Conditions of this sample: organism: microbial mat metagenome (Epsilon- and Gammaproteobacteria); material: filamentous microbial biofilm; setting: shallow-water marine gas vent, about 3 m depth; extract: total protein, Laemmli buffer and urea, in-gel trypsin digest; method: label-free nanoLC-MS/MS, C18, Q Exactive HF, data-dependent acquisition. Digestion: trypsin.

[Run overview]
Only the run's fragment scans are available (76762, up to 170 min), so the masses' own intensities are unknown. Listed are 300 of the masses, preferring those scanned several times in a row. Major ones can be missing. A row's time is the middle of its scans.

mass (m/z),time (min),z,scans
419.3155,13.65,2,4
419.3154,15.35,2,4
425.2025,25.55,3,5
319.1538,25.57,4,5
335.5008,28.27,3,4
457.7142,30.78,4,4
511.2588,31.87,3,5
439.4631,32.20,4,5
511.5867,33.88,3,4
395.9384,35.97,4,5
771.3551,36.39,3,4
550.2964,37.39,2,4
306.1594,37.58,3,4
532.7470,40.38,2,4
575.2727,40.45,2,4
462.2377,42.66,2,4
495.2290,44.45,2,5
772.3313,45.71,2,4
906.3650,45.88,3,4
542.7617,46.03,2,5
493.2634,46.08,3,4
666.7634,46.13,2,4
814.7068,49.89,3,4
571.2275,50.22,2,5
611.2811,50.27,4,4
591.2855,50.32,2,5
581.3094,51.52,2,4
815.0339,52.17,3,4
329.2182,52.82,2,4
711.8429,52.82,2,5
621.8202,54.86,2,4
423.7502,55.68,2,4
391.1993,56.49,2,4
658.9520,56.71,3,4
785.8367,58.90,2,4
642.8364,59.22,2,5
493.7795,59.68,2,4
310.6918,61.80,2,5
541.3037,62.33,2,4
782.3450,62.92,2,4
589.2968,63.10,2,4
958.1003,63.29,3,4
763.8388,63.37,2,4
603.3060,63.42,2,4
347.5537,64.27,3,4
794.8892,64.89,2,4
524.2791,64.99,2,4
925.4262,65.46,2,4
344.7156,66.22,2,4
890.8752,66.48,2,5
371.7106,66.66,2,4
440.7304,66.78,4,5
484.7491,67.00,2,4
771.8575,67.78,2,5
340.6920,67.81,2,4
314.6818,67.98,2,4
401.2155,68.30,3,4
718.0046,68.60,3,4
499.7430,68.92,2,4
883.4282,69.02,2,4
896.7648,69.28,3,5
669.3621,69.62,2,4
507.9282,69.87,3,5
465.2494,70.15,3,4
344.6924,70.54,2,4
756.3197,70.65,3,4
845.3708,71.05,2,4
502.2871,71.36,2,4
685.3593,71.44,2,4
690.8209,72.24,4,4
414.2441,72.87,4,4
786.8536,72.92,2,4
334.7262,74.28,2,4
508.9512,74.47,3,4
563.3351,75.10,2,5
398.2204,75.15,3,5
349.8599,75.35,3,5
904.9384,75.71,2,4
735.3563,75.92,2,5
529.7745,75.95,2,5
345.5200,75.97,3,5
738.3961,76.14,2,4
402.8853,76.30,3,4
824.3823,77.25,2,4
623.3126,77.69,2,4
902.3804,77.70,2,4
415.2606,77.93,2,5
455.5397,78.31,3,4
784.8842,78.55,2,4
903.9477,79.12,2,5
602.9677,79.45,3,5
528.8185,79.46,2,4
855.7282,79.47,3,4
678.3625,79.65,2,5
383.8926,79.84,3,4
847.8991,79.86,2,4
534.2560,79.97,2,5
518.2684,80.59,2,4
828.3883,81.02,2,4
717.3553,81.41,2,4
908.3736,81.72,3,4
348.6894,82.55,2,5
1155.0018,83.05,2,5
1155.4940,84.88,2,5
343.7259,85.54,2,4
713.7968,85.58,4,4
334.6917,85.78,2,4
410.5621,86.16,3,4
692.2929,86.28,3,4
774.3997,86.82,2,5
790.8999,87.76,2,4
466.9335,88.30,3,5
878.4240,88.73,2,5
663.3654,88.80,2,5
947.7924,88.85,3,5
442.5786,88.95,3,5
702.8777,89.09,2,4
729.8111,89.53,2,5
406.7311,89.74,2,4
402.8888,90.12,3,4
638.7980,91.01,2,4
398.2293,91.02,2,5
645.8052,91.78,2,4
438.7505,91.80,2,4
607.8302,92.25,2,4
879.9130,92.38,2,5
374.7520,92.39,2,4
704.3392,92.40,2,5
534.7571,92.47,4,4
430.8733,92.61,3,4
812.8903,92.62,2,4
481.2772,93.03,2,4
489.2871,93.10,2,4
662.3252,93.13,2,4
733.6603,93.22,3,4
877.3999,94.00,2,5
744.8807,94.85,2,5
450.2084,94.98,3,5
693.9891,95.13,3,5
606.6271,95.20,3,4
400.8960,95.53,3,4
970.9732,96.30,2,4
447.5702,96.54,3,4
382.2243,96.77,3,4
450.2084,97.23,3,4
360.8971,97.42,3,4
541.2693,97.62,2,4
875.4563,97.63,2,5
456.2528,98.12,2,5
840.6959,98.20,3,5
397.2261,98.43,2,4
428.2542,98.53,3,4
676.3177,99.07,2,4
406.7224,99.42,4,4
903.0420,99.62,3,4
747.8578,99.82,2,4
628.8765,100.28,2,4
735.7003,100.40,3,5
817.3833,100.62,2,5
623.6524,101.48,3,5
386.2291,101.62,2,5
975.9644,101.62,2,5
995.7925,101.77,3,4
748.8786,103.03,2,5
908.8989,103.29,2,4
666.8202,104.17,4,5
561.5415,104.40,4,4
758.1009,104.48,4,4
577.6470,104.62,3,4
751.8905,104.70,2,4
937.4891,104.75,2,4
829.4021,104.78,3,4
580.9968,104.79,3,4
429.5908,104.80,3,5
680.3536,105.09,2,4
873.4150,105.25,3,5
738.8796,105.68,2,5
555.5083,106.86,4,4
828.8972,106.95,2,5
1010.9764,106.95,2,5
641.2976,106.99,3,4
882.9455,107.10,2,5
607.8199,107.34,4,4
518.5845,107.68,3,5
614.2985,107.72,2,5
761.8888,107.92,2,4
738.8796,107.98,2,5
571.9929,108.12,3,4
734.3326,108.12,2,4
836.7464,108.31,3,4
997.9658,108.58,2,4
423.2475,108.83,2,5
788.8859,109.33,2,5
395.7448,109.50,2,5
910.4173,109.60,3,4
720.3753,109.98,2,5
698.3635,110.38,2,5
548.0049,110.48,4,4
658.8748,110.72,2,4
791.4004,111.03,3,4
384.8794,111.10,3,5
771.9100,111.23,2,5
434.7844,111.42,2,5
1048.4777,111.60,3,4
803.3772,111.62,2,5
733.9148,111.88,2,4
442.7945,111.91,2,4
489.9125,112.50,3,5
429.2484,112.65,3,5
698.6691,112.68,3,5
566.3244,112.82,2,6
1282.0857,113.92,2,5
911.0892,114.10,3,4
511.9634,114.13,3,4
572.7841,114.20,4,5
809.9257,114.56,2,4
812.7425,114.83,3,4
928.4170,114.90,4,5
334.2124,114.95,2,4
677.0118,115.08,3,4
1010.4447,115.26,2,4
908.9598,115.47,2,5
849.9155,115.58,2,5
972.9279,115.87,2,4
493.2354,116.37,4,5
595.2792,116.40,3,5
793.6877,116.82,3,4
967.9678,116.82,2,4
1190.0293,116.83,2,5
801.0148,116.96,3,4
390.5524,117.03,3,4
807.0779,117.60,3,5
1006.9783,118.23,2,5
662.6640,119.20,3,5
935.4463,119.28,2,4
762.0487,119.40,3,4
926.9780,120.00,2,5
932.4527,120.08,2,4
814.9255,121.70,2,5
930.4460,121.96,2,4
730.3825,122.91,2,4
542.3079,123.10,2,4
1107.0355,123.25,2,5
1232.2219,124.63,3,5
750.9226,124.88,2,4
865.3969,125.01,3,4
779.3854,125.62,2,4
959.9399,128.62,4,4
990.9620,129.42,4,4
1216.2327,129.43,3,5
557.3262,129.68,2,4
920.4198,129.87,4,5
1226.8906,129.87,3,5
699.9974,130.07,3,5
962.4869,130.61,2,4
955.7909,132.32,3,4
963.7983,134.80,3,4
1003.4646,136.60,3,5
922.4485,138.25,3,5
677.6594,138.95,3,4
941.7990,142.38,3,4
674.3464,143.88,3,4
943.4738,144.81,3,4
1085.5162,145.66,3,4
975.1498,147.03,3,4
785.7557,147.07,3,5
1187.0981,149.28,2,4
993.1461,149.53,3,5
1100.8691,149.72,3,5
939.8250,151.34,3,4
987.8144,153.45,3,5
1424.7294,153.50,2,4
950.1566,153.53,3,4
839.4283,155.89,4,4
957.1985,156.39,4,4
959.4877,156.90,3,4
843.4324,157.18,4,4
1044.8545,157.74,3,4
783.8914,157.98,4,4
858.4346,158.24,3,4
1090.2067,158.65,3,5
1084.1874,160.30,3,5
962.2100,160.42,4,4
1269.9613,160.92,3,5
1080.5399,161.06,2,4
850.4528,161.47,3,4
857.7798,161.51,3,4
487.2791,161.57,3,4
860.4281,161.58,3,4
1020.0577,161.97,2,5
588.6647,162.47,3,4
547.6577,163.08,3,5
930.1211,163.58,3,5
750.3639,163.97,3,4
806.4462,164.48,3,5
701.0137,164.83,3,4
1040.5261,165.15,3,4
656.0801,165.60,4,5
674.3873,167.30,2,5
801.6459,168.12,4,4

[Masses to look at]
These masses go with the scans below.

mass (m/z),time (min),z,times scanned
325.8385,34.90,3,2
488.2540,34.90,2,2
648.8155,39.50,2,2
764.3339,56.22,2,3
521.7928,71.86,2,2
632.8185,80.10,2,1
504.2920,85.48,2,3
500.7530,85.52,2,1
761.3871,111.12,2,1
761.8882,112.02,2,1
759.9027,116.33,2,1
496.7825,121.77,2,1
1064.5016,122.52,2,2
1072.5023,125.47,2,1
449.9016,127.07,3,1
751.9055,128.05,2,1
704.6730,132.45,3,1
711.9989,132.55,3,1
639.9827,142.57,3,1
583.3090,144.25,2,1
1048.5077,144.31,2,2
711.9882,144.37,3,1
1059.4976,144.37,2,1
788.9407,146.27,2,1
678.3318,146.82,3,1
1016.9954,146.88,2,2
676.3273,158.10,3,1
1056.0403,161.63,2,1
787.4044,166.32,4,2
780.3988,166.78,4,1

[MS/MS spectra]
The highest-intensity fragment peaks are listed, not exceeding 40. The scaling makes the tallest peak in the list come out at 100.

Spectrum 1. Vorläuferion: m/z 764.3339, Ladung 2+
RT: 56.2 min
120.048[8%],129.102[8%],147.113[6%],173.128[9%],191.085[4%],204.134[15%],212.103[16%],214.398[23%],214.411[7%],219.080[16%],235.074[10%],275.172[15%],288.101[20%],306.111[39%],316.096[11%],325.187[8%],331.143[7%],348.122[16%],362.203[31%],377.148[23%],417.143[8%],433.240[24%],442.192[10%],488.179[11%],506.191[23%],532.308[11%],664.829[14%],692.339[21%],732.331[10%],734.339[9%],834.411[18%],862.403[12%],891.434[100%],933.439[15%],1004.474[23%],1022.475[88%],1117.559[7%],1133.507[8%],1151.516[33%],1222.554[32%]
Annotated peaks:
- 129.102: y1-H2O
- 147.113: y1
- 191.085: internal M[+15.9949]A-CO
- 204.134: y2
- 219.080: internal M[+15.9949]A
- 235.074: internal SM[+15.9949]
- 275.172: y3
- 288.101: b3-H2O
- 306.111: b3
- 331.143: internal AC[+57.0215]V
- 348.122: internal M[+15.9949]AE
- 362.203: y4
- 377.148: b4
- 433.240: y5
- 442.192: b5-CH4SO
- 488.179: b5-H2O
- 506.191: b5
- 532.308: y6
- 692.339: y7
- 732.331: precursor-CH4SO++
- 834.411: y9
- 891.434: y10
- 1022.475: y11
- 1133.507: y12-H2O
- 1151.516: y12
- 1222.554: y13
Top candidate: ASM[+15.9949]AEMGAAC[+57.0215]VASAGK
Confidence: 99%

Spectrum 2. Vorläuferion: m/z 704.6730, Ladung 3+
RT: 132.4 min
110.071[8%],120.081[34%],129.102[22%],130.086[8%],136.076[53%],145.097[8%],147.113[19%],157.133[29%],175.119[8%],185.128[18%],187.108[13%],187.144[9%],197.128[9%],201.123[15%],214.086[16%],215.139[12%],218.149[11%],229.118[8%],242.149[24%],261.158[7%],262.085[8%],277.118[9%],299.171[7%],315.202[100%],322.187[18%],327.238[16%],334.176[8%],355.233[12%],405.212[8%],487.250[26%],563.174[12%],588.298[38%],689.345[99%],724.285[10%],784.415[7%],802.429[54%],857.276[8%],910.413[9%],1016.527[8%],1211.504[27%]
Annotated peaks:
- 129.102: y1-H2O
- 130.086: y1-NH3
- 136.076: immonium Y
- 147.113: y1
- 157.133: a2
- 185.128: b2
- 187.144: internal LT-CO
- 197.128: internal LT-H2O
- 201.123: y2-NH3
- 215.139: internal LT
- 218.149: y2
- 242.149: b3
- 262.085: internal NM[+15.9949]
- 315.202: y3
- 327.238: a4
- 334.176: internal GLY
- 355.233: b4
- 487.250: y5
- 588.298: y6
- 689.345: y7
- 784.415: y8-H2O
- 802.429: y8
- 910.413: b8
- 1016.527: y10
- 1211.504: b11
Top candidate: ALGLYMNM[+15.9949]ADDVLTTGDPAK
Confidence: 50%
Competing matches: ALGLYM[+15.9949]NMADDVLTTGDPAK (45%)
Same sequence; the site is what is uncertain.

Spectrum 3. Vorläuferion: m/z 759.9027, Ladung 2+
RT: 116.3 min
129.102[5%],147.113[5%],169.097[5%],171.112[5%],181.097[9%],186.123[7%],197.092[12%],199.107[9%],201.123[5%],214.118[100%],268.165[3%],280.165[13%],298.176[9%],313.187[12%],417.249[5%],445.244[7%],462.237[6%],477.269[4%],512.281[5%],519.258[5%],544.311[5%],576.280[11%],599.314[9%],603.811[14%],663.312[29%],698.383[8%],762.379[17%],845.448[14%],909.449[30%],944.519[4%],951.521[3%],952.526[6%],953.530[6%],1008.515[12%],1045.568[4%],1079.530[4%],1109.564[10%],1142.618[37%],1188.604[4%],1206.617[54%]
Annotated peaks:
- 129.102: y1-H2O
- 147.113: y1
- 171.112: internal PT-CO
- 181.097: internal PT-H2O
- 186.123: a2
- 197.092: b2-NH3
- 199.107: internal PT
- 201.123: y2-NH3
- 214.118: b2
- 280.165: internal VPT-H2O
- 298.176: internal VPT
- 313.187: b3
- 445.244: internal PTVF
- 462.237: y4
- 512.281: y6-CH4SO
- 519.258: y5
- 544.311: internal PTVFV
- 576.280: y6
- 599.314: y7-CH4SO
- 603.811: y12++
- 663.312: y7
- 698.383: y8-CH4SO
- 762.379: y8
- 845.448: y9-CH4SO
- 909.449: y9
- 944.519: y10-CH4SO
- 1008.515: y10
- 1045.568: y11-CH4SO
- 1109.564: y11
- 1142.618: y12-CH4SO
- 1188.604: y12-H2O
- 1206.617: y12
Top candidate: VNVPTVFVSGGPM[+15.9949]AK
Confidence: 99%

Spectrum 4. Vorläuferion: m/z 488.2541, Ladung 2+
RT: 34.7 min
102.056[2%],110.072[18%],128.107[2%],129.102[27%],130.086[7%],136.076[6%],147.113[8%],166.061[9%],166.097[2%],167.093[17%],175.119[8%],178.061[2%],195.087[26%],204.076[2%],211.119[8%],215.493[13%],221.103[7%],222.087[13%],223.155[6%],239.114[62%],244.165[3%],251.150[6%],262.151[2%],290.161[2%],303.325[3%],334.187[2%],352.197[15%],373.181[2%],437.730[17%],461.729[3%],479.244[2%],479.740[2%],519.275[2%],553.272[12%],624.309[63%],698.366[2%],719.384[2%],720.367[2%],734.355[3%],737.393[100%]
Annotated peaks:
- 110.072: immonium H
- 136.076: immonium Y
- 175.119: y1
- 211.119: a2
- 221.103: b2-H2O
- 223.155: internal HL-CO
- 239.114: b2
- 251.150: internal HL
- 262.151: y2
- 334.187: b3-H2O
- 352.197: b3
- 373.181: y3-NH3
- 437.730: y7++
- 479.244: precursor-H2O++
- 479.740: precursor-NH3++
- 553.272: y4
- 624.309: y5
- 719.384: y6-H2O
- 720.367: y6-NH3
- 737.393: y6
Top candidate: THLAYQSR
Confidence: 99%

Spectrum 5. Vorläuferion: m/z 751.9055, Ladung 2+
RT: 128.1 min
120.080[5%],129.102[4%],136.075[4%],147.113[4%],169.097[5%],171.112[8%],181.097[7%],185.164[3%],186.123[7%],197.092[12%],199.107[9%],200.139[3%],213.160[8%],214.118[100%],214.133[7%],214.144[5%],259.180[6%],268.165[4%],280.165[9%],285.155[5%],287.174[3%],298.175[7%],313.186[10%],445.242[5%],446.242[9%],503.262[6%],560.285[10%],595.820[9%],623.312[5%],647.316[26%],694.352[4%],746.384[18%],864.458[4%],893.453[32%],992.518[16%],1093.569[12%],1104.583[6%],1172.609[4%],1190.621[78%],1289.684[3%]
Compared with scan 3, this peptide measures about 15.99 Da lighter. Shared peaks include scan 3's b2, b3 and y1. Moved by the same mass: scan 3's y4 to 446.242, y5 to 503.262, y6 to 560.285, y7 to 647.316, y8 to 746.384.
Annotated peaks:
- 120.080: immonium F
- 129.102: y1-H2O
- 147.113: y1
- 171.112: internal PT-CO
- 181.097: internal PT-H2O
- 186.123: a2
- 197.092: b2-NH3
- 199.107: internal PT
- 200.139: y2-H2O
- 214.118: b2
- 280.165: internal VPT-H2O
- 298.175: internal VPT
- 313.186: b3
- 445.242: internal PTVF
- 446.242: y4
- 503.262: y5
- 560.285: y6
- 595.820: y12++
- 647.316: y7
- 746.384: y8
- 893.453: y9
- 992.518: y10
- 1093.569: y11
- 1172.609: y12-H2O
- 1190.621: y12
- 1289.684: y13
Top candidate: VNVPTVFVSGGPMAK
Confidence: 99%

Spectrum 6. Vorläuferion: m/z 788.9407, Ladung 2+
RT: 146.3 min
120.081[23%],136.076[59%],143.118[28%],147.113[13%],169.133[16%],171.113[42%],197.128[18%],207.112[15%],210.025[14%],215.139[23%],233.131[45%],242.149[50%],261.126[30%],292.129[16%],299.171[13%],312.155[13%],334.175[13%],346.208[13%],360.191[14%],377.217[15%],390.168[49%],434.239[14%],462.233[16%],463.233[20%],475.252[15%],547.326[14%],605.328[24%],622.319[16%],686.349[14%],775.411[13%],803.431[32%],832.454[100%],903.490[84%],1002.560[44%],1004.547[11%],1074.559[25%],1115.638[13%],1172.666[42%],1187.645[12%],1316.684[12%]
Annotated peaks:
- 120.081: immonium F
- 136.076: immonium Y
- 143.118: a2
- 147.113: y1
- 171.113: b2
- 242.149: b3
- 292.129: internal AYG
- 334.175: internal YGL
- 346.208: y3
- 434.239: a5
- 462.233: b5
- 475.252: y4
- 622.319: y5
- 686.349: internal PLFEQA
- 832.454: y7
- 903.490: y8
- 1002.560: y9
- 1115.638: y10
- 1172.666: y11
Top candidate: GIAYGLVAPLFEQAK
Confidence: 99%

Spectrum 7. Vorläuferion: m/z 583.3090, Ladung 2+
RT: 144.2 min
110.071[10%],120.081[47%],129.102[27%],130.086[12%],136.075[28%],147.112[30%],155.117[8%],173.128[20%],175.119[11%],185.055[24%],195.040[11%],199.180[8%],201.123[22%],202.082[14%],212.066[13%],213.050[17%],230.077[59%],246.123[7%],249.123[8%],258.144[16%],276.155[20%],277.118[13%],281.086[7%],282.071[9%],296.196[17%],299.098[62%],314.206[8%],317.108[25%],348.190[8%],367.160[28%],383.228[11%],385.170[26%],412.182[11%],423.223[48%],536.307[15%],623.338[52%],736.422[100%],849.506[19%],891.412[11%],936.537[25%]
Annotated peaks:
- 120.081: immonium F
- 129.102: y1-H2O
- 130.086: y1-NH3
- 147.112: y1
- 173.128: internal SI-CO
- 201.123: internal SI
- 202.082: a2
- 212.066: b2-H2O
- 213.050: b2-NH3
- 230.077: b2
- 249.123: internal FE-CO
- 258.144: y2-H2O
- 276.155: y2
- 277.118: internal FE
- 296.196: internal SIL-H2O
- 299.098: b3-H2O
- 314.206: internal SIL
- 317.108: b3
- 348.190: internal SIF
- 412.182: b4-H2O
- 423.223: y3
- 536.307: y4
- 623.338: y5
- 736.422: y6
- 849.506: y7
- 936.537: y8
Top candidate: N[+0.9840]NSILSIFEK
Confidence: 75%
Competing matches: NN[+0.9840]SILSIFEK (20%)
Same sequence; the site is what is uncertain.

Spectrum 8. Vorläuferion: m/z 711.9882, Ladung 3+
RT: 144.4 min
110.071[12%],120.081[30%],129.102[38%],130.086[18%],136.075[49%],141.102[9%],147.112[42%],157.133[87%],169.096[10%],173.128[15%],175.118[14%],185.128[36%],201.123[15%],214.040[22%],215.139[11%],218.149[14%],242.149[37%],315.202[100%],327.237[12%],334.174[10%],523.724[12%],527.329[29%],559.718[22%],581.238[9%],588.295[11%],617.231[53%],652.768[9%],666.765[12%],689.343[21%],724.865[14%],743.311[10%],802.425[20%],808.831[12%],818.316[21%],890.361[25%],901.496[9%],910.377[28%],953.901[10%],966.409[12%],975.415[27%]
Annotated peaks:
- 129.102: y1-H2O
- 130.086: y1-NH3
- 136.075: immonium Y
- 141.102: internal PA-CO
- 147.112: y1
- 157.133: a2
- 169.096: internal PA
- 185.128: b2
- 201.123: y2-NH3
- 215.139: internal LT
- 218.149: y2
- 242.149: b3
- 315.202: y3
- 334.174: internal GLY
- 588.295: y6
- 689.343: y7
- 743.311: y14++
- 802.425: y8
- 808.831: y15++
- 890.361: y16++
- 901.496: y9
- 966.409: y18-H2O++
- 975.415: y18++
Top candidate: ALGLYMNMADDVLTTGDPAK with a calcium ion in place of two protons (+37.947 Da); the site is not settled
Confidence: 90%

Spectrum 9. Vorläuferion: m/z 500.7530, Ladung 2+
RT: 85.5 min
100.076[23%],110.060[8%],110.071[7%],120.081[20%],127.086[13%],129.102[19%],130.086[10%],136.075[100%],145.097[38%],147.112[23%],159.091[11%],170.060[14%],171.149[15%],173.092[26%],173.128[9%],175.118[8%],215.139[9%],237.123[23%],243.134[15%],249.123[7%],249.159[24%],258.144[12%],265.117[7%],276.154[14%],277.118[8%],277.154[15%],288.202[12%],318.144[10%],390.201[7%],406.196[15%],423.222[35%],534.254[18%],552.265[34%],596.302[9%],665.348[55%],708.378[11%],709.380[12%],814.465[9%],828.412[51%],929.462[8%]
Annotated peaks:
- 120.081: immonium F
- 129.102: y1-H2O
- 130.086: y1-NH3
- 136.075: immonium Y
- 145.097: a2
- 147.112: y1
- 173.092: b2
- 215.139: internal LE-CO
- 237.123: internal TY-CO
- 243.134: internal LE
- 249.123: internal EF-CO
- 249.159: internal YL-CO
- 258.144: y2-H2O
- 265.117: internal TY
- 276.154: y2
- 277.118: internal EF
- 277.154: internal YL
- 318.144: b3-H2O
- 390.201: internal LEF
- 406.196: y3-NH3
- 423.222: y3
- 534.254: y4-H2O
- 552.265: y4
- 665.348: y5
- 828.412: y6
- 929.462: y7
Top candidate: ATYLEFEK
Confidence: 99%

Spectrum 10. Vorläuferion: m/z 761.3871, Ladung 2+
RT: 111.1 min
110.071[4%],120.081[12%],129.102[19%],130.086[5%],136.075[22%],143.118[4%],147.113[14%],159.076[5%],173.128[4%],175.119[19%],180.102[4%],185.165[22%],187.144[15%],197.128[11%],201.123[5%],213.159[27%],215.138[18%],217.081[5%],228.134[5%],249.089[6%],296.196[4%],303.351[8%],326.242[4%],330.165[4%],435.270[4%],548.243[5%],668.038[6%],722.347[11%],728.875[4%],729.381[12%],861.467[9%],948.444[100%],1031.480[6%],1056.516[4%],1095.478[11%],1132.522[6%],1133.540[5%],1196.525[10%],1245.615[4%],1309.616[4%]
Annotated peaks:
- 173.128: internal SI-CO
- 175.119: y1
- 185.165: a2
- 187.144: internal LT-CO
- 197.128: internal LT-H2O
- 201.123: internal SI
- 213.159: b2
- 215.138: internal LT
- 217.081: internal ES
- 249.089: internal TM[+15.9949]
- 326.242: b3
- 330.165: internal SIE
- 548.243: y9++
- 722.347: y6
- 729.381: precursor-CH4SO++
- 948.444: y8
- 1031.480: y9-CH4SO
- 1095.478: y9
- 1132.522: y10-CH4SO
- 1196.525: y10
- 1245.615: y11-CH4SO
- 1309.616: y11
Top candidate: LVLTM[+15.9949]PESMSIER
Confidence: 90%

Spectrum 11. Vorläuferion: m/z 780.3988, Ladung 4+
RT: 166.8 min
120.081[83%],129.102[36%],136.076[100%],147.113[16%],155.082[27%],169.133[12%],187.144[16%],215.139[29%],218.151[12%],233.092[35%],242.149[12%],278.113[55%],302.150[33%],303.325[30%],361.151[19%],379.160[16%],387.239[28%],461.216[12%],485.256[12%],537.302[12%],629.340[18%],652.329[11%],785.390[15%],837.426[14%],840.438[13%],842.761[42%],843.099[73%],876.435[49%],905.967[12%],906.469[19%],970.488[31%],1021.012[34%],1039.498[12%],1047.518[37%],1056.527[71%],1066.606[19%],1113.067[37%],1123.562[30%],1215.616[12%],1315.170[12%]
Annotated peaks:
- 120.081: immonium F
- 129.102: y1-H2O
- 136.076: immonium Y
- 147.113: y1
- 155.082: internal PG
- 187.144: internal TI-CO
- 215.139: internal TI
- 218.151: y2
- 278.113: b2
- 302.150: internal PGF
- 361.151: b3-H2O
- 379.160: b3
- 537.302: y5
- 652.329: y6
- 840.438: y15++
- 842.761: y23+++
- 843.099: y23+++ isotope
- 876.435: y24+++
- 905.967: y16++
- 906.469: y16++ isotope
- 970.488: y17++
- 1021.012: y18++
- 1047.518: b19-NH3++
- 1056.527: y19++
- 1113.067: y20++
- 1123.562: y10
Top candidate: YNTITPGFIATEMTDVLKDEVKDAFTAK
Confidence: 99%

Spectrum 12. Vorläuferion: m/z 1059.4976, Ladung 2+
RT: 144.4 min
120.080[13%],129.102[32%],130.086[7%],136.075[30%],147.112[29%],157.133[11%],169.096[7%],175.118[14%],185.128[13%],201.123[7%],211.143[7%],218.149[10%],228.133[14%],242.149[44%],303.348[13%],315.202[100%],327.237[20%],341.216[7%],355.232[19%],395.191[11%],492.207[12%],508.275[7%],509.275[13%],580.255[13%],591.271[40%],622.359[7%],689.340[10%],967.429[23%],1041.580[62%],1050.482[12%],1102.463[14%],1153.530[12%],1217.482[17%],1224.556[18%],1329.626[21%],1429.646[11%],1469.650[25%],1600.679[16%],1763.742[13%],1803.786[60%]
Compared with scan 8, the neutral mass is about 15.96 Da lighter. Shared peaks include that scan's b2, b3, y1, y2, y3 and y7. Moved by the same mass, divided by the ion's charge: scan 8's y18++ to 967.429.
Annotated peaks:
- 129.102: y1-H2O
- 130.086: y1-NH3
- 136.075: immonium Y
- 147.112: y1
- 157.133: a2
- 169.096: internal PA
- 185.128: b2
- 201.123: y2-NH3
- 218.149: y2
- 242.149: b3
- 315.202: y3
- 327.237: a4
- 355.232: b4
- 689.340: y7
- 967.429: y18++
- 1050.482: precursor-H2O++
- 1102.463: b10
- 1153.530: y11
- 1217.482: b11
- 1224.556: y12
- 1429.646: b13
- 1469.650: y14
- 1600.679: y15
- 1763.742: y16
- 1803.786: b17
Top candidate: ALGLYMNMADDVLTTGDPAK + a sodium ion in place of a proton (+21.982 Da) (site open)
Confidence: 90%

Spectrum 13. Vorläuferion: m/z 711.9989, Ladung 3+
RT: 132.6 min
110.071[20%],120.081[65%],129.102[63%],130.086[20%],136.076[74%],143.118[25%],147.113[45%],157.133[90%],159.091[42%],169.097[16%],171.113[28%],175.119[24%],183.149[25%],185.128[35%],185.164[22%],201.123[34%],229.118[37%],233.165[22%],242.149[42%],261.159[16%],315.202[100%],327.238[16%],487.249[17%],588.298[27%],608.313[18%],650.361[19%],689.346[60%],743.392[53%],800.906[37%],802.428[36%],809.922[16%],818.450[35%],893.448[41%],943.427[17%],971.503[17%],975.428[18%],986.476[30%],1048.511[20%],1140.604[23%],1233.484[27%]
Annotated peaks:
- 129.102: y1-H2O
- 130.086: y1-NH3
- 136.076: immonium Y
- 143.118: internal LG-CO
- 147.113: y1
- 157.133: a2
- 169.097: internal PA
- 171.113: internal LG
- 185.128: b2
- 201.123: y2-NH3
- 242.149: b3
- 315.202: y3
- 487.249: y5
- 588.298: y6
- 689.346: y7
- 802.428: y8
- 943.427: y18-CH4SO++
- 975.428: y18++
- 1233.484: b11
Top candidate: ALGLYMNM[+15.9949]ADDVLTTGDPAK with a sodium ion in place of a proton (+21.982 Da) (unlocalised)
Confidence: 20%
Competing matches: ALGLYM[+15.9949]NMADDVLTTGDPAK plus a sodium ion in place of a proton (+21.982 Da), site not determined (20%); other (60%)
Same sequence; the site is what is uncertain.

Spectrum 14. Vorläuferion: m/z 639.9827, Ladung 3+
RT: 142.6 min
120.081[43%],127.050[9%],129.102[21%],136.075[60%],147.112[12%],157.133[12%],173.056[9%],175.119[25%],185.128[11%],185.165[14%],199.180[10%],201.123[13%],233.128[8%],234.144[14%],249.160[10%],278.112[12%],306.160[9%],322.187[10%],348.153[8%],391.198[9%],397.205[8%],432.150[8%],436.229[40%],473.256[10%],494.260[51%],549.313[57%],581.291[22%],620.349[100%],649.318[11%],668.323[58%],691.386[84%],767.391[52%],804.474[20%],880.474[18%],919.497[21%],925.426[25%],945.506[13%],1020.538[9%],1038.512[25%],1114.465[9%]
Annotated peaks:
- 120.081: immonium F
- 136.075: immonium Y
- 157.133: internal LA-CO
- 173.056: b2
- 175.119: y1
- 185.128: internal LA
- 278.112: internal GGY
- 322.187: y2
- 391.198: internal GGYL
- 432.150: b5-H2O
- 436.229: y3
- 549.313: y4
- 620.349: y5
- 691.386: y6
- 804.474: y7
- 919.497: y8
- 1020.538: y9
- 1114.465: b11
Top candidate: GDGGYLYATTDLAALNFR
Confidence: 99%

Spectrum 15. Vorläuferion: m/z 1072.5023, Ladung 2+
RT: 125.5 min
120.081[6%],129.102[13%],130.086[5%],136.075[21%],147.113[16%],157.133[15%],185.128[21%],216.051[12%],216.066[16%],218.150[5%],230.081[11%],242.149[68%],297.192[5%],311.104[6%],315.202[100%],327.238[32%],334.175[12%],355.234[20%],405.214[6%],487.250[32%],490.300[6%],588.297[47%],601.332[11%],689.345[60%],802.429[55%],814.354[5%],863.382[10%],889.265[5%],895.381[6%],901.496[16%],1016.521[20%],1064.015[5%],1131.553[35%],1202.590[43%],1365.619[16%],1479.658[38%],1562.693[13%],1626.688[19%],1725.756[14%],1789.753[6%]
Relative to scan 8, the neutral mass is about 10.05 Da heavier. Recurring here: that scan's b3, y1, y2, y3, y6, y7, y8 and y9. Moved by the same mass, divided by the ion's charge: scan 8's y16++ to 895.381.
Annotated peaks:
- 129.102: y1-H2O
- 130.086: y1-NH3
- 136.075: immonium Y
- 147.113: y1
- 157.133: a2
- 185.128: b2
- 218.150: y2
- 242.149: b3
- 297.192: y3-H2O
- 311.104: internal YM[+15.9949]
- 315.202: y3
- 327.238: a4
- 334.175: internal GLY
- 355.234: b4
- 487.250: y5
- 588.297: y6
- 601.332: b6-CH4SO
- 689.345: y7
- 802.429: y8
- 863.382: y16-CH4SO++
- 895.381: y16++
- 901.496: y9
- 1016.521: y10
- 1131.553: y11
- 1202.590: y12
- 1365.619: y13
- 1479.658: y14
- 1562.693: y15-CH4SO
- 1626.688: y15
- 1725.756: y16-CH4SO
- 1789.753: y16
Top candidate: ALGLYM[+15.9949]NM[+31.9898]ADDVLTTGDPAK
Confidence: 90%

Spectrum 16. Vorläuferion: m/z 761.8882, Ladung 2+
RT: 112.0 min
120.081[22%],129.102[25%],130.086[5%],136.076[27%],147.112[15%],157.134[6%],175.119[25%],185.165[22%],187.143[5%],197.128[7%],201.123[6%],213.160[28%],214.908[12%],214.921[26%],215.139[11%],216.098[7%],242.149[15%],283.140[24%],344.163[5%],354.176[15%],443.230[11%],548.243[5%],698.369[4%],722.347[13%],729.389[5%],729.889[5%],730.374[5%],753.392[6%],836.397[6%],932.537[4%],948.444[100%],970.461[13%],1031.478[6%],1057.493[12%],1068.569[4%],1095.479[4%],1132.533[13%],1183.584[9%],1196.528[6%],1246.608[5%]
Annotated peaks:
- 175.119: y1
- 185.165: a2
- 213.160: b2
- 548.243: y9++
- 722.347: y6
- 729.389: precursor-CH4SO++
- 729.889: precursor-CH4SO++ isotope
- 948.444: y8
- 1031.478: y9-CH4SO
- 1095.479: y9
- 1132.533: y10-CH4SO
- 1196.528: y10
Top candidate: LVLTM[+15.9949]PESMSIER via the M+1 peak
Confidence: 99%

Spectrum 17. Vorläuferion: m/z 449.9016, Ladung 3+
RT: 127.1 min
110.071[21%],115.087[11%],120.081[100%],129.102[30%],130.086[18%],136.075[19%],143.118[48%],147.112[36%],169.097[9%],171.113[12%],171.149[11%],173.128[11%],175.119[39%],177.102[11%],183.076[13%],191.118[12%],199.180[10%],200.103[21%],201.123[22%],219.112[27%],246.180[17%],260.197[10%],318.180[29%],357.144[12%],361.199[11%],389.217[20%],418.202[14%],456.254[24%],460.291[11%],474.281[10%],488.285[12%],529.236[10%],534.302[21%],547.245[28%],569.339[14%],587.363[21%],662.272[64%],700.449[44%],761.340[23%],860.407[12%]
Annotated peaks:
- 120.081: immonium F
- 143.118: a2
- 171.113: b2
- 175.119: y1
- 191.118: internal FA-CO
- 219.112: internal FA
- 318.180: b3
- 389.217: b4
- 418.202: y3
- 460.291: a5
- 488.285: b5
- 529.236: y4-H2O
- 547.245: y4
- 569.339: b6-H2O
- 662.272: y5
- 761.340: y6
- 860.407: y7
Top candidate: GLFAVVVDENER
Confidence: 99%

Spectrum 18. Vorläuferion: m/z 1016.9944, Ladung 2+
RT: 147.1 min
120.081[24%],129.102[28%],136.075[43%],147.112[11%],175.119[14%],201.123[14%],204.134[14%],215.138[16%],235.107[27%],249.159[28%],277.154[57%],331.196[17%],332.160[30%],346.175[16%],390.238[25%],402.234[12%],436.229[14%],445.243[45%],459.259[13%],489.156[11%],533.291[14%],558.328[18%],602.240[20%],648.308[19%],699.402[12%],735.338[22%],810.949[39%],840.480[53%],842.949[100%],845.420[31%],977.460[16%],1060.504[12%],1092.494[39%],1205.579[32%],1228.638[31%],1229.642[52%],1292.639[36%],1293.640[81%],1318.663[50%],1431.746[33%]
Annotated peaks:
- 120.081: immonium F
- 175.119: y1
- 436.229: y3
- 489.156: b5
- 602.240: b6
- 648.308: y5
- 735.338: y6
- 977.460: y8
- 1092.494: y9
- 1205.579: y10
- 1318.663: y11
- 1431.746: y12
Top candidate: DSN[+0.9840]GNIILIDELSPDNFR
Confidence: 80%
Competing matches: DSNGN[+0.9840]IILIDELSPDNFR (15%)
Same sequence; the site is what is uncertain.

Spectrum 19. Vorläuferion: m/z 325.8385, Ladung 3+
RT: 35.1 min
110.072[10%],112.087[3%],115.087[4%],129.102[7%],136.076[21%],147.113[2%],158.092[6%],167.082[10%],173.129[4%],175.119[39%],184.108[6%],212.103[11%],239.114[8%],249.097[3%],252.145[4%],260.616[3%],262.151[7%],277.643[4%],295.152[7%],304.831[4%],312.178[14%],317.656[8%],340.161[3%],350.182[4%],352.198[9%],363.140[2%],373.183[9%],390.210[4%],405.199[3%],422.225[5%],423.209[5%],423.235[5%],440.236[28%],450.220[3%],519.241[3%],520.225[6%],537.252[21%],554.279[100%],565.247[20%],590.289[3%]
Same neutral mass as scan 4, in a different charge state and at about the same time. Shared peaks include scan 4's b2, b3, y1 and y2.
Annotated peaks:
- 110.072: immonium H
- 112.087: immonium R-NH3
- 136.076: immonium Y
- 158.092: y1-NH3
- 175.119: y1
- 239.114: b2
- 262.151: y2
- 352.198: b3
- 373.183: y3-NH3
- 390.210: y3
- 423.235: b4
Top candidate: THLAYQSR
Confidence: 99%

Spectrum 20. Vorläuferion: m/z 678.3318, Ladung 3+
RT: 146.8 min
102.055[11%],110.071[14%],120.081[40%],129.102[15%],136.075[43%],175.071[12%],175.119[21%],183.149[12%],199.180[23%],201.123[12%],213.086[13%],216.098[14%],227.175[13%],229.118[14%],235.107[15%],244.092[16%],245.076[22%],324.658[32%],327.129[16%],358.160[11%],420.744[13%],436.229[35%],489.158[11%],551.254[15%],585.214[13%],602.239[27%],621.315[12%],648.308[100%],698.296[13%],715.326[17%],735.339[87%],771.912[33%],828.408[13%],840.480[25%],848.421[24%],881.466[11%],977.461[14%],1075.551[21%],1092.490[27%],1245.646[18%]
Annotated peaks:
- 102.055: immonium E
- 120.081: immonium F
- 175.071: a2
- 175.119: y1
- 199.180: internal II-CO
- 201.123: internal LS
- 213.086: internal PD
- 227.175: internal II
- 229.118: internal ID
- 245.076: internal DE
- 324.658: y5++
- 327.129: internal PDN
- 358.160: internal IDE
- 436.229: y3
- 489.158: b5
- 551.254: y4
- 585.214: b6-NH3
- 602.239: b6
- 648.308: y5
- 698.296: b7-NH3
- 715.326: b7
- 735.339: y6
- 828.408: b8
- 848.421: y7
- 977.461: y8
- 1092.490: y9
Top candidate: DSN[+0.9840]GNIILIDELSPDNFR
Confidence: 85%
Competing matches: DSNGN[+0.9840]IILIDELSPDNFR (5%)
Same sequence; the site is what is uncertain.

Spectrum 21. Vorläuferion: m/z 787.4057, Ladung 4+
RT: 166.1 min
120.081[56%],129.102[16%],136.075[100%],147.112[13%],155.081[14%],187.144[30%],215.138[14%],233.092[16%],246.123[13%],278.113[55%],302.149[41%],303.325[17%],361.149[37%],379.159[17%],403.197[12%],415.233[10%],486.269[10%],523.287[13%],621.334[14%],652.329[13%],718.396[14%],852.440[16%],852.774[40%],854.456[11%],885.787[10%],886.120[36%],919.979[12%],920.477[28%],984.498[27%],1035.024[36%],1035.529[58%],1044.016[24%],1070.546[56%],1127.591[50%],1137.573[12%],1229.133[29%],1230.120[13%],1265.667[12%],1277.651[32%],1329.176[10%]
Annotated peaks: no ion series assigned
Top candidate: unassigned

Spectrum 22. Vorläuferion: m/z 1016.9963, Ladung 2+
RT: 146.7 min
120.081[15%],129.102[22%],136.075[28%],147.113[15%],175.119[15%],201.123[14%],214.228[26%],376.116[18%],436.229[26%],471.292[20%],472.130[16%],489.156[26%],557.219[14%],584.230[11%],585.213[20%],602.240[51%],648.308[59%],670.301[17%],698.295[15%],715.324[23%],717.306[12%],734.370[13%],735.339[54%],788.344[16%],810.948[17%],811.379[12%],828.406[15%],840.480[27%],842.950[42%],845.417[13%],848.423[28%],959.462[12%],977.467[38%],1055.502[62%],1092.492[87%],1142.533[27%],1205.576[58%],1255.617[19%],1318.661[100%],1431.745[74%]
The same neutral mass as scan 20, in a different charge state and at about the same time. Shared peaks include that scan's b8, y1, y3, y5, y6, y7, y8 and y9.
Annotated peaks:
- 120.081: immonium F
- 175.119: y1
- 201.123: internal LS
- 436.229: y3
- 472.130: b5-NH3
- 489.156: b5
- 584.230: b6-H2O
- 585.213: b6-NH3
- 602.240: b6
- 648.308: y5
- 698.295: b7-NH3
- 715.324: b7
- 735.339: y6
- 811.379: b8-NH3
- 828.406: b8
- 848.423: y7
- 977.467: y8
- 1092.492: y9
- 1205.576: y10
- 1318.661: y11
- 1431.745: y12
Top candidate: DSN[+0.9840]GNIILIDELSPDNFR
Confidence: 95%

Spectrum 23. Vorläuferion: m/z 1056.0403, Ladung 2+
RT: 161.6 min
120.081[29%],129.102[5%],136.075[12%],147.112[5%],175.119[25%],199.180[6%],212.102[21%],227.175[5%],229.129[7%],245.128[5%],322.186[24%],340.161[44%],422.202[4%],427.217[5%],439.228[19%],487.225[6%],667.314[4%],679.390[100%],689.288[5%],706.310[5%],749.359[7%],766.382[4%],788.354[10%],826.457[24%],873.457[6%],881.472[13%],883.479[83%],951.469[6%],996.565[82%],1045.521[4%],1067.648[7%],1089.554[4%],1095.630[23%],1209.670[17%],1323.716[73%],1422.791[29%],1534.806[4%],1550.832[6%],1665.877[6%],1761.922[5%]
Annotated peaks:
- 120.081: immonium F
- 175.119: y1
- 212.102: internal PN
- 245.128: internal FP
- 322.186: y2
- 340.161: internal PNQ
- 439.228: internal PNQV
- 487.225: internal FPNQ
- 667.314: internal PNQVNN
- 679.390: y5
- 689.288: b6
- 788.354: b7
- 826.457: y6
- 881.472: y15++
- 883.479: y7
- 996.565: y8
- 1095.630: y9
- 1209.670: y10
- 1323.716: y11
- 1422.791: y12
- 1550.832: y13
- 1761.922: y15
Top candidate: SDFPNQVNNVLGFPFIFR
Confidence: 99%

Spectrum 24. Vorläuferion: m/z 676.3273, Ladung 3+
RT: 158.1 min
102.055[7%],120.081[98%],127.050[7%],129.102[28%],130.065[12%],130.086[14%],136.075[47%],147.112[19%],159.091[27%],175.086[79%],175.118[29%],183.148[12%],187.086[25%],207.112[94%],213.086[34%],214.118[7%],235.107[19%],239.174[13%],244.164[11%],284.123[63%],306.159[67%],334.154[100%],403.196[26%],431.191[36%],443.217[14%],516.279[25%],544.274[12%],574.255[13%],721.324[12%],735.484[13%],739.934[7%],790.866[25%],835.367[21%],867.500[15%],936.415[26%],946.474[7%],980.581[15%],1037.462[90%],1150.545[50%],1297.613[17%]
Annotated peaks:
- 120.081: immonium F
- 159.091: immonium W
- 175.118: y1
- 213.086: internal PD
- 284.123: internal PDA
- 306.159: a2
- 334.154: b2
- 431.191: internal PDAF
- 443.217: y3
- 544.274: internal PDAFI
- 574.255: y4
- 721.324: y5
- 790.866: y13++
- 835.367: y6
- 936.415: y7
- 1037.462: y8
- 1150.545: y9
- 1297.613: y10
Top candidate: FWLPDAFITTNFMMHR
Confidence: 99%

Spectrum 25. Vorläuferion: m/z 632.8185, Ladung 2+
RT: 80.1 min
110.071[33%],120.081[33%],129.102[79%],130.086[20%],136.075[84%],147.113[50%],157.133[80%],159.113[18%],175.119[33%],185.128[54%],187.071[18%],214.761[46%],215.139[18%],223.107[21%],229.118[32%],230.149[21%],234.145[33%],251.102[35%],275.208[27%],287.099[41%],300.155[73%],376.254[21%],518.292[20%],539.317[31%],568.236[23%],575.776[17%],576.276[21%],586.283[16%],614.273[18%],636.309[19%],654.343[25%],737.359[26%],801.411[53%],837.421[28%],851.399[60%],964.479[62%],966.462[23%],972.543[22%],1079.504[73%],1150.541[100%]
Annotated peaks:
- 120.081: immonium F
- 129.102: y1-H2O
- 130.086: y1-NH3
- 136.075: immonium Y
- 147.113: y1
- 157.133: a2
- 185.128: b2
- 187.071: internal AD
- 230.149: internal TK
- 275.208: y2
- 300.155: b3
- 376.254: y3
- 539.317: y4
- 575.776: y9++
- 576.276: y9++ isotope
- 654.343: y5
- 801.411: y6
- 964.479: y7
- 1079.504: y8
- 1150.541: y9
Top candidate: IADYFDYTKK via the M+1 peak
Confidence: 99%

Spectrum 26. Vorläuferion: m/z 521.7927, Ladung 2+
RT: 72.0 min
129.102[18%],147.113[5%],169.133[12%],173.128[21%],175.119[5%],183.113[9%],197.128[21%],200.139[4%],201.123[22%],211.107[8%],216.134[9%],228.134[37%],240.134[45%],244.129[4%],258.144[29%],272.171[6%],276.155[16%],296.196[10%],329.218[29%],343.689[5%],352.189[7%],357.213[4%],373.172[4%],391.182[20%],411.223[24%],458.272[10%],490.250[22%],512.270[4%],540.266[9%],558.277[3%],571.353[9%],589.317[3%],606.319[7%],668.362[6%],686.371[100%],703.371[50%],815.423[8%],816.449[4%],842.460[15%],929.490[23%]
Annotated peaks:
- 129.102: y1-H2O
- 147.113: y1
- 169.133: internal VP-CO
- 173.128: a2
- 183.113: b2-H2O
- 197.128: internal VP
- 201.123: b2
- 240.134: b3-H2O
- 244.129: internal SGV
- 258.144: b3
- 276.155: y2
- 296.196: internal VPV
- 329.218: a4
- 343.689: y6++
- 357.213: b4
- 373.172: y3-H2O
- 391.182: y3
- 411.223: internal PVVD
- 490.250: y4
- 540.266: internal PVVDE
- 589.317: y5
- 668.362: y6-H2O
- 686.371: y6
- 842.460: y8
- 929.490: y9
Top candidate: ISGVPVVDEK
Confidence: 99%

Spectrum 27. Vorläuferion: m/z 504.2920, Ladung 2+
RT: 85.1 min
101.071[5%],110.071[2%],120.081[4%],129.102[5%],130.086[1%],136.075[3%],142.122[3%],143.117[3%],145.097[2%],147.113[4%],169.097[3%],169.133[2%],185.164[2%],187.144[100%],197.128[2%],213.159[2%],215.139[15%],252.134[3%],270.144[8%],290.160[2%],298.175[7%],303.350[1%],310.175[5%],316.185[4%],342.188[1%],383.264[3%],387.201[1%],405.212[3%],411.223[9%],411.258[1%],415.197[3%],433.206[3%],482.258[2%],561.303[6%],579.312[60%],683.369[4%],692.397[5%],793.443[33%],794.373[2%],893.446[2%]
Annotated peaks:
- 129.102: y1-H2O
- 130.086: y1-NH3
- 136.075: immonium Y
- 147.113: y1
- 169.097: internal PA
- 187.144: a2
- 197.128: b2-H2O
- 215.139: b2
- 252.134: internal PAT-H2O
- 270.144: internal PAT
- 290.160: y5++
- 298.175: b3-H2O
- 310.175: y2
- 316.185: b3
- 411.223: y3
- 411.258: b4-H2O
- 433.206: internal PATY
- 482.258: y4
- 561.303: y5-H2O
- 579.312: y5
- 692.397: y6
- 793.443: y7
Top candidate: TITIPATYK
Confidence: 99%

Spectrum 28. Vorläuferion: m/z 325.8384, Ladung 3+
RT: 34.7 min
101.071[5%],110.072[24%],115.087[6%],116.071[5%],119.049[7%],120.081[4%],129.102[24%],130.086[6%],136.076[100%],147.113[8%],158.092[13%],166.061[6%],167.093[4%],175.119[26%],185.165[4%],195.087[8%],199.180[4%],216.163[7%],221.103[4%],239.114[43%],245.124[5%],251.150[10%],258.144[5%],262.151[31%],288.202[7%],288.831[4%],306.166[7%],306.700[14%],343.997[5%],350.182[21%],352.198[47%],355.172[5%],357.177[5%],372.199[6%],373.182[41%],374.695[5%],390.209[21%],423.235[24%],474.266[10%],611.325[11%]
Same neutral mass as scan 4, in a different charge state and at about the same time. Shared peaks include that scan's b2, b3, y1 and y2.
Annotated peaks:
- 101.071: immonium Q
- 110.072: immonium H
- 136.076: immonium Y
- 158.092: y1-NH3
- 175.119: y1
- 221.103: b2-H2O
- 239.114: b2
- 245.124: y2-NH3
- 251.150: internal HL
- 262.151: y2
- 352.198: b3
- 372.199: y3-H2O
- 373.182: y3-NH3
- 390.209: y3
- 423.235: b4
Top candidate: THLAYQSR
Confidence: 99%

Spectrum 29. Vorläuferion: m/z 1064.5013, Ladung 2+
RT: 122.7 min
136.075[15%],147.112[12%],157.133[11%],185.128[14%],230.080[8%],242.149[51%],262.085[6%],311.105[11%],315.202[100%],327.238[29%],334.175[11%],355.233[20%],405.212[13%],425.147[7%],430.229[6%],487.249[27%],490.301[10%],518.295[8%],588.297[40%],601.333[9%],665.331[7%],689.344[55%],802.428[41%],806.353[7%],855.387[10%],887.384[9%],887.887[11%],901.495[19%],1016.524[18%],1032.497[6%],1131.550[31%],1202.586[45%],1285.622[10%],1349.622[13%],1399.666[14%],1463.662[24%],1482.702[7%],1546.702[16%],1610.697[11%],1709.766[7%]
Relative to scan 15, the neutral mass is about 16.00 Da lighter. Shared peaks include scan 15's y5, y6, y7, y8, y9, y10, y11 and y12. Shifted by that mass, divided by the ion's charge: that scan's y13 to 1349.622, y14 to 1463.662, y15 to 1610.697, y16++ to 887.384.
Annotated peaks:
- 136.075: immonium Y
- 147.112: y1
- 157.133: a2
- 185.128: b2
- 242.149: b3
- 262.085: internal M[+15.9949]N
- 311.105: internal YM[+15.9949]
- 315.202: y3
- 327.238: a4
- 334.175: internal GLY
- 355.233: b4
- 425.147: internal YM[+15.9949]N
- 430.229: y4
- 487.249: y5
- 490.301: a5
- 518.295: b5
- 588.297: y6
- 601.333: b6-CH4SO
- 665.331: b6
- 689.344: y7
- 802.428: y8
- 855.387: y16-CH4SO++
- 887.384: y16++
- 887.887: y16++ isotope
- 901.495: y9
- 1016.524: y10
- 1032.497: precursor-CH4SO++
- 1131.550: y11
- 1202.586: y12
- 1285.622: y13-CH4SO
- 1349.622: y13
- 1399.666: y14-CH4SO
- 1463.662: y14
- 1546.702: y15-CH4SO
- 1610.697: y15
- 1709.766: y16-CH4SO
Top candidate: ALGLYM[+15.9949]NM[+15.9949]ADDVLTTGDPAK
Confidence: 99%

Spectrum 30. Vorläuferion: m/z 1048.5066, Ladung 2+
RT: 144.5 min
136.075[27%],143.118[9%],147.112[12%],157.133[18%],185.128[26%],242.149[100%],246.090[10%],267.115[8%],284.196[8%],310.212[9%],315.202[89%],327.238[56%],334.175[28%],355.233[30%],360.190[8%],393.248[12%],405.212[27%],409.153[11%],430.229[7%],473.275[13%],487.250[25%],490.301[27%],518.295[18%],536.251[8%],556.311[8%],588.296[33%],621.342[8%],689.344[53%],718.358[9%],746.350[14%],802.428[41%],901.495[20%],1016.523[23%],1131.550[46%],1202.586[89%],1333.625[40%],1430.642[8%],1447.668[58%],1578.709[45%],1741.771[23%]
Compared with scan 12, the neutral mass is about 21.98 Da lighter. Recurring here: scan 12's b2, b3, b4, y1, y3 and y7. Shifted by that mass: that scan's y11 to 1131.550, y12 to 1202.586, y14 to 1447.668, y15 to 1578.709, y16 to 1741.771.
Annotated peaks:
- 136.075: immonium Y
- 147.112: y1
- 157.133: a2
- 185.128: b2
- 242.149: b3
- 246.090: internal MN
- 284.196: internal LGL
- 315.202: y3
- 327.238: a4
- 334.175: internal GLY
- 355.233: b4
- 409.153: internal YMN
- 430.229: y4
- 487.250: y5
- 490.301: a5
- 518.295: b5
- 588.296: y6
- 689.344: y7
- 746.350: b7-NH3
- 802.428: y8
- 901.495: y9
- 1016.523: y10
- 1131.550: y11
- 1202.586: y12
- 1333.625: y13
- 1430.642: y14-NH3
- 1447.668: y14
- 1578.709: y15
- 1741.771: y16
Top candidate: ALGLYMNMADDVLTTGDPAK
Confidence: 99%

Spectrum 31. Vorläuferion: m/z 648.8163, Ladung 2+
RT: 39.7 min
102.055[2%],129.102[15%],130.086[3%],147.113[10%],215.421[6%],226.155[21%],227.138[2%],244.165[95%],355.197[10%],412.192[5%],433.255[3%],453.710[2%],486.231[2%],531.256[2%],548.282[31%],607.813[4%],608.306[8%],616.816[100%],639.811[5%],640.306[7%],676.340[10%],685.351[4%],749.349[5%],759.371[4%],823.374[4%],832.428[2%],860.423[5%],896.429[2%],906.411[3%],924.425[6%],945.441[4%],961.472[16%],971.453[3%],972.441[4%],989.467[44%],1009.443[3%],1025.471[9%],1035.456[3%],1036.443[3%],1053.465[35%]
Annotated peaks:
- 102.055: immonium E
- 129.102: y1-H2O
- 130.086: y1-NH3
- 147.113: y1
- 226.155: y2-H2O
- 227.138: y2-NH3
- 244.165: y2
- 355.197: y3-H2O
- 412.192: b6++
- 433.255: b3
- 453.710: b7-H2O++
- 531.256: b4-NH3
- 548.282: b4
- 616.816: precursor-CH4SO++
- 639.811: precursor-H2O++
- 640.306: precursor-NH3++
- 676.340: b5
- 685.351: y6-CH4SO
- 749.349: y6
- 823.374: b6
- 860.423: b7-CH4SO
- 896.429: a7
- 906.411: b7-H2O
- 924.425: b7
- 989.467: b8-CH4SO
- 1025.471: a8
- 1035.456: b8-H2O
- 1036.443: b8-NH3
- 1053.465: b8
Top candidate: RLYDQM[+15.9949]TEPK
Confidence: 99%

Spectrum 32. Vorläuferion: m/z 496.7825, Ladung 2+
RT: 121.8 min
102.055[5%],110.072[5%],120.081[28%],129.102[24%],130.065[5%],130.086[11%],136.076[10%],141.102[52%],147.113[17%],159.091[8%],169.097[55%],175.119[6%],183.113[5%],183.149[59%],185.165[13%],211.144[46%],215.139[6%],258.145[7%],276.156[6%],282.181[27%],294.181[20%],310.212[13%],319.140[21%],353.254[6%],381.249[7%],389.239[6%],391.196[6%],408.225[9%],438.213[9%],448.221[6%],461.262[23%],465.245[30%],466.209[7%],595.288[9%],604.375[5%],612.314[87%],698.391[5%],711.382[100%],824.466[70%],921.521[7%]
Annotated peaks:
- 120.081: immonium F
- 129.102: y1-H2O
- 130.086: y1-NH3
- 141.102: a2
- 147.113: y1
- 169.097: b2
- 183.149: internal PL-CO
- 211.144: internal PL
- 282.181: b3
- 294.181: y2
- 310.212: internal PLV
- 319.140: internal FGN
- 353.254: a4
- 381.249: b4
- 391.196: y3-NH3
- 408.225: y3
- 448.221: y4-NH3
- 461.262: y8++
- 465.245: y4
- 466.209: internal FGNF
- 595.288: y5-NH3
- 612.314: y5
- 711.382: y6
- 824.466: y7
- 921.521: y8
Top candidate: APLVFGNFK
Confidence: 99%

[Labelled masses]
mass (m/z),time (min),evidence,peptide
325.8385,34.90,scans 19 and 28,THLAYQSR
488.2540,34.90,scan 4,THLAYQSR
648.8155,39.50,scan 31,RLYDQM[+15.9949]TEPK
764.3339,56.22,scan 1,ASM[+15.9949]AEMGAAC[+57.0215]VASAGK
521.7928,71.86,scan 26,ISGVPVVDEK
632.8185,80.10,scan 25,IADYFDYTKK via the M+1 peak
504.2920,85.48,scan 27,TITIPATYK
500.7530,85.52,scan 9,ATYLEFEK
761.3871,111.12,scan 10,LVLTM[+15.9949]PESMSIER
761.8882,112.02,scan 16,LVLTM[+15.9949]PESMSIER via the M+1 peak
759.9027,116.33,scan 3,VNVPTVFVSGGPM[+15.9949]AK
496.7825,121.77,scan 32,APLVFGNFK
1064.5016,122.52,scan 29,ALGLYM[+15.9949]NM[+15.9949]ADDVLTTGDPAK
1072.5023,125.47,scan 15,ALGLYM[+15.9949]NM[+31.9898]ADDVLTTGDPAK
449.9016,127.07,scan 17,GLFAVVVDENER
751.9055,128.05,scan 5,VNVPTVFVSGGPMAK
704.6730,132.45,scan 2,ALGLYMNM[+15.9949]ADDVLTTGDPAK (site uncertain)
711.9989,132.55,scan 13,ALGLYMNM[+15.9949]ADDVLTTGDPAK with a sodium ion in place of a proton (+21.982 Da); the site is not settled (only a guess)
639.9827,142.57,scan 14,GDGGYLYATTDLAALNFR
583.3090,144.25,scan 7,N[+0.9840]NSILSIFEK (site uncertain)
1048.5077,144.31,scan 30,ALGLYMNMADDVLTTGDPAK
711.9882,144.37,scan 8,ALGLYMNMADDVLTTGDPAK + a calcium ion in place of two protons (+37.947 Da) (site open)
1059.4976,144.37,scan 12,"ALGLYMNMADDVLTTGDPAK plus a sodium ion in place of a proton (+21.982 Da), site not determined"
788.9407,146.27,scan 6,GIAYGLVAPLFEQAK
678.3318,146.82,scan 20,DSN[+0.9840]GNIILIDELSPDNFR (site uncertain)
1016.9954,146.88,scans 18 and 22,DSN[+0.9840]GNIILIDELSPDNFR
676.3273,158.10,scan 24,FWLPDAFITTNFMMHR
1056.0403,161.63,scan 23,SDFPNQVNNVLGFPFIFR
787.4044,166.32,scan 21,unknown
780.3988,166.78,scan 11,YNTITPGFIATEMTDVLKDEVKDAFTAK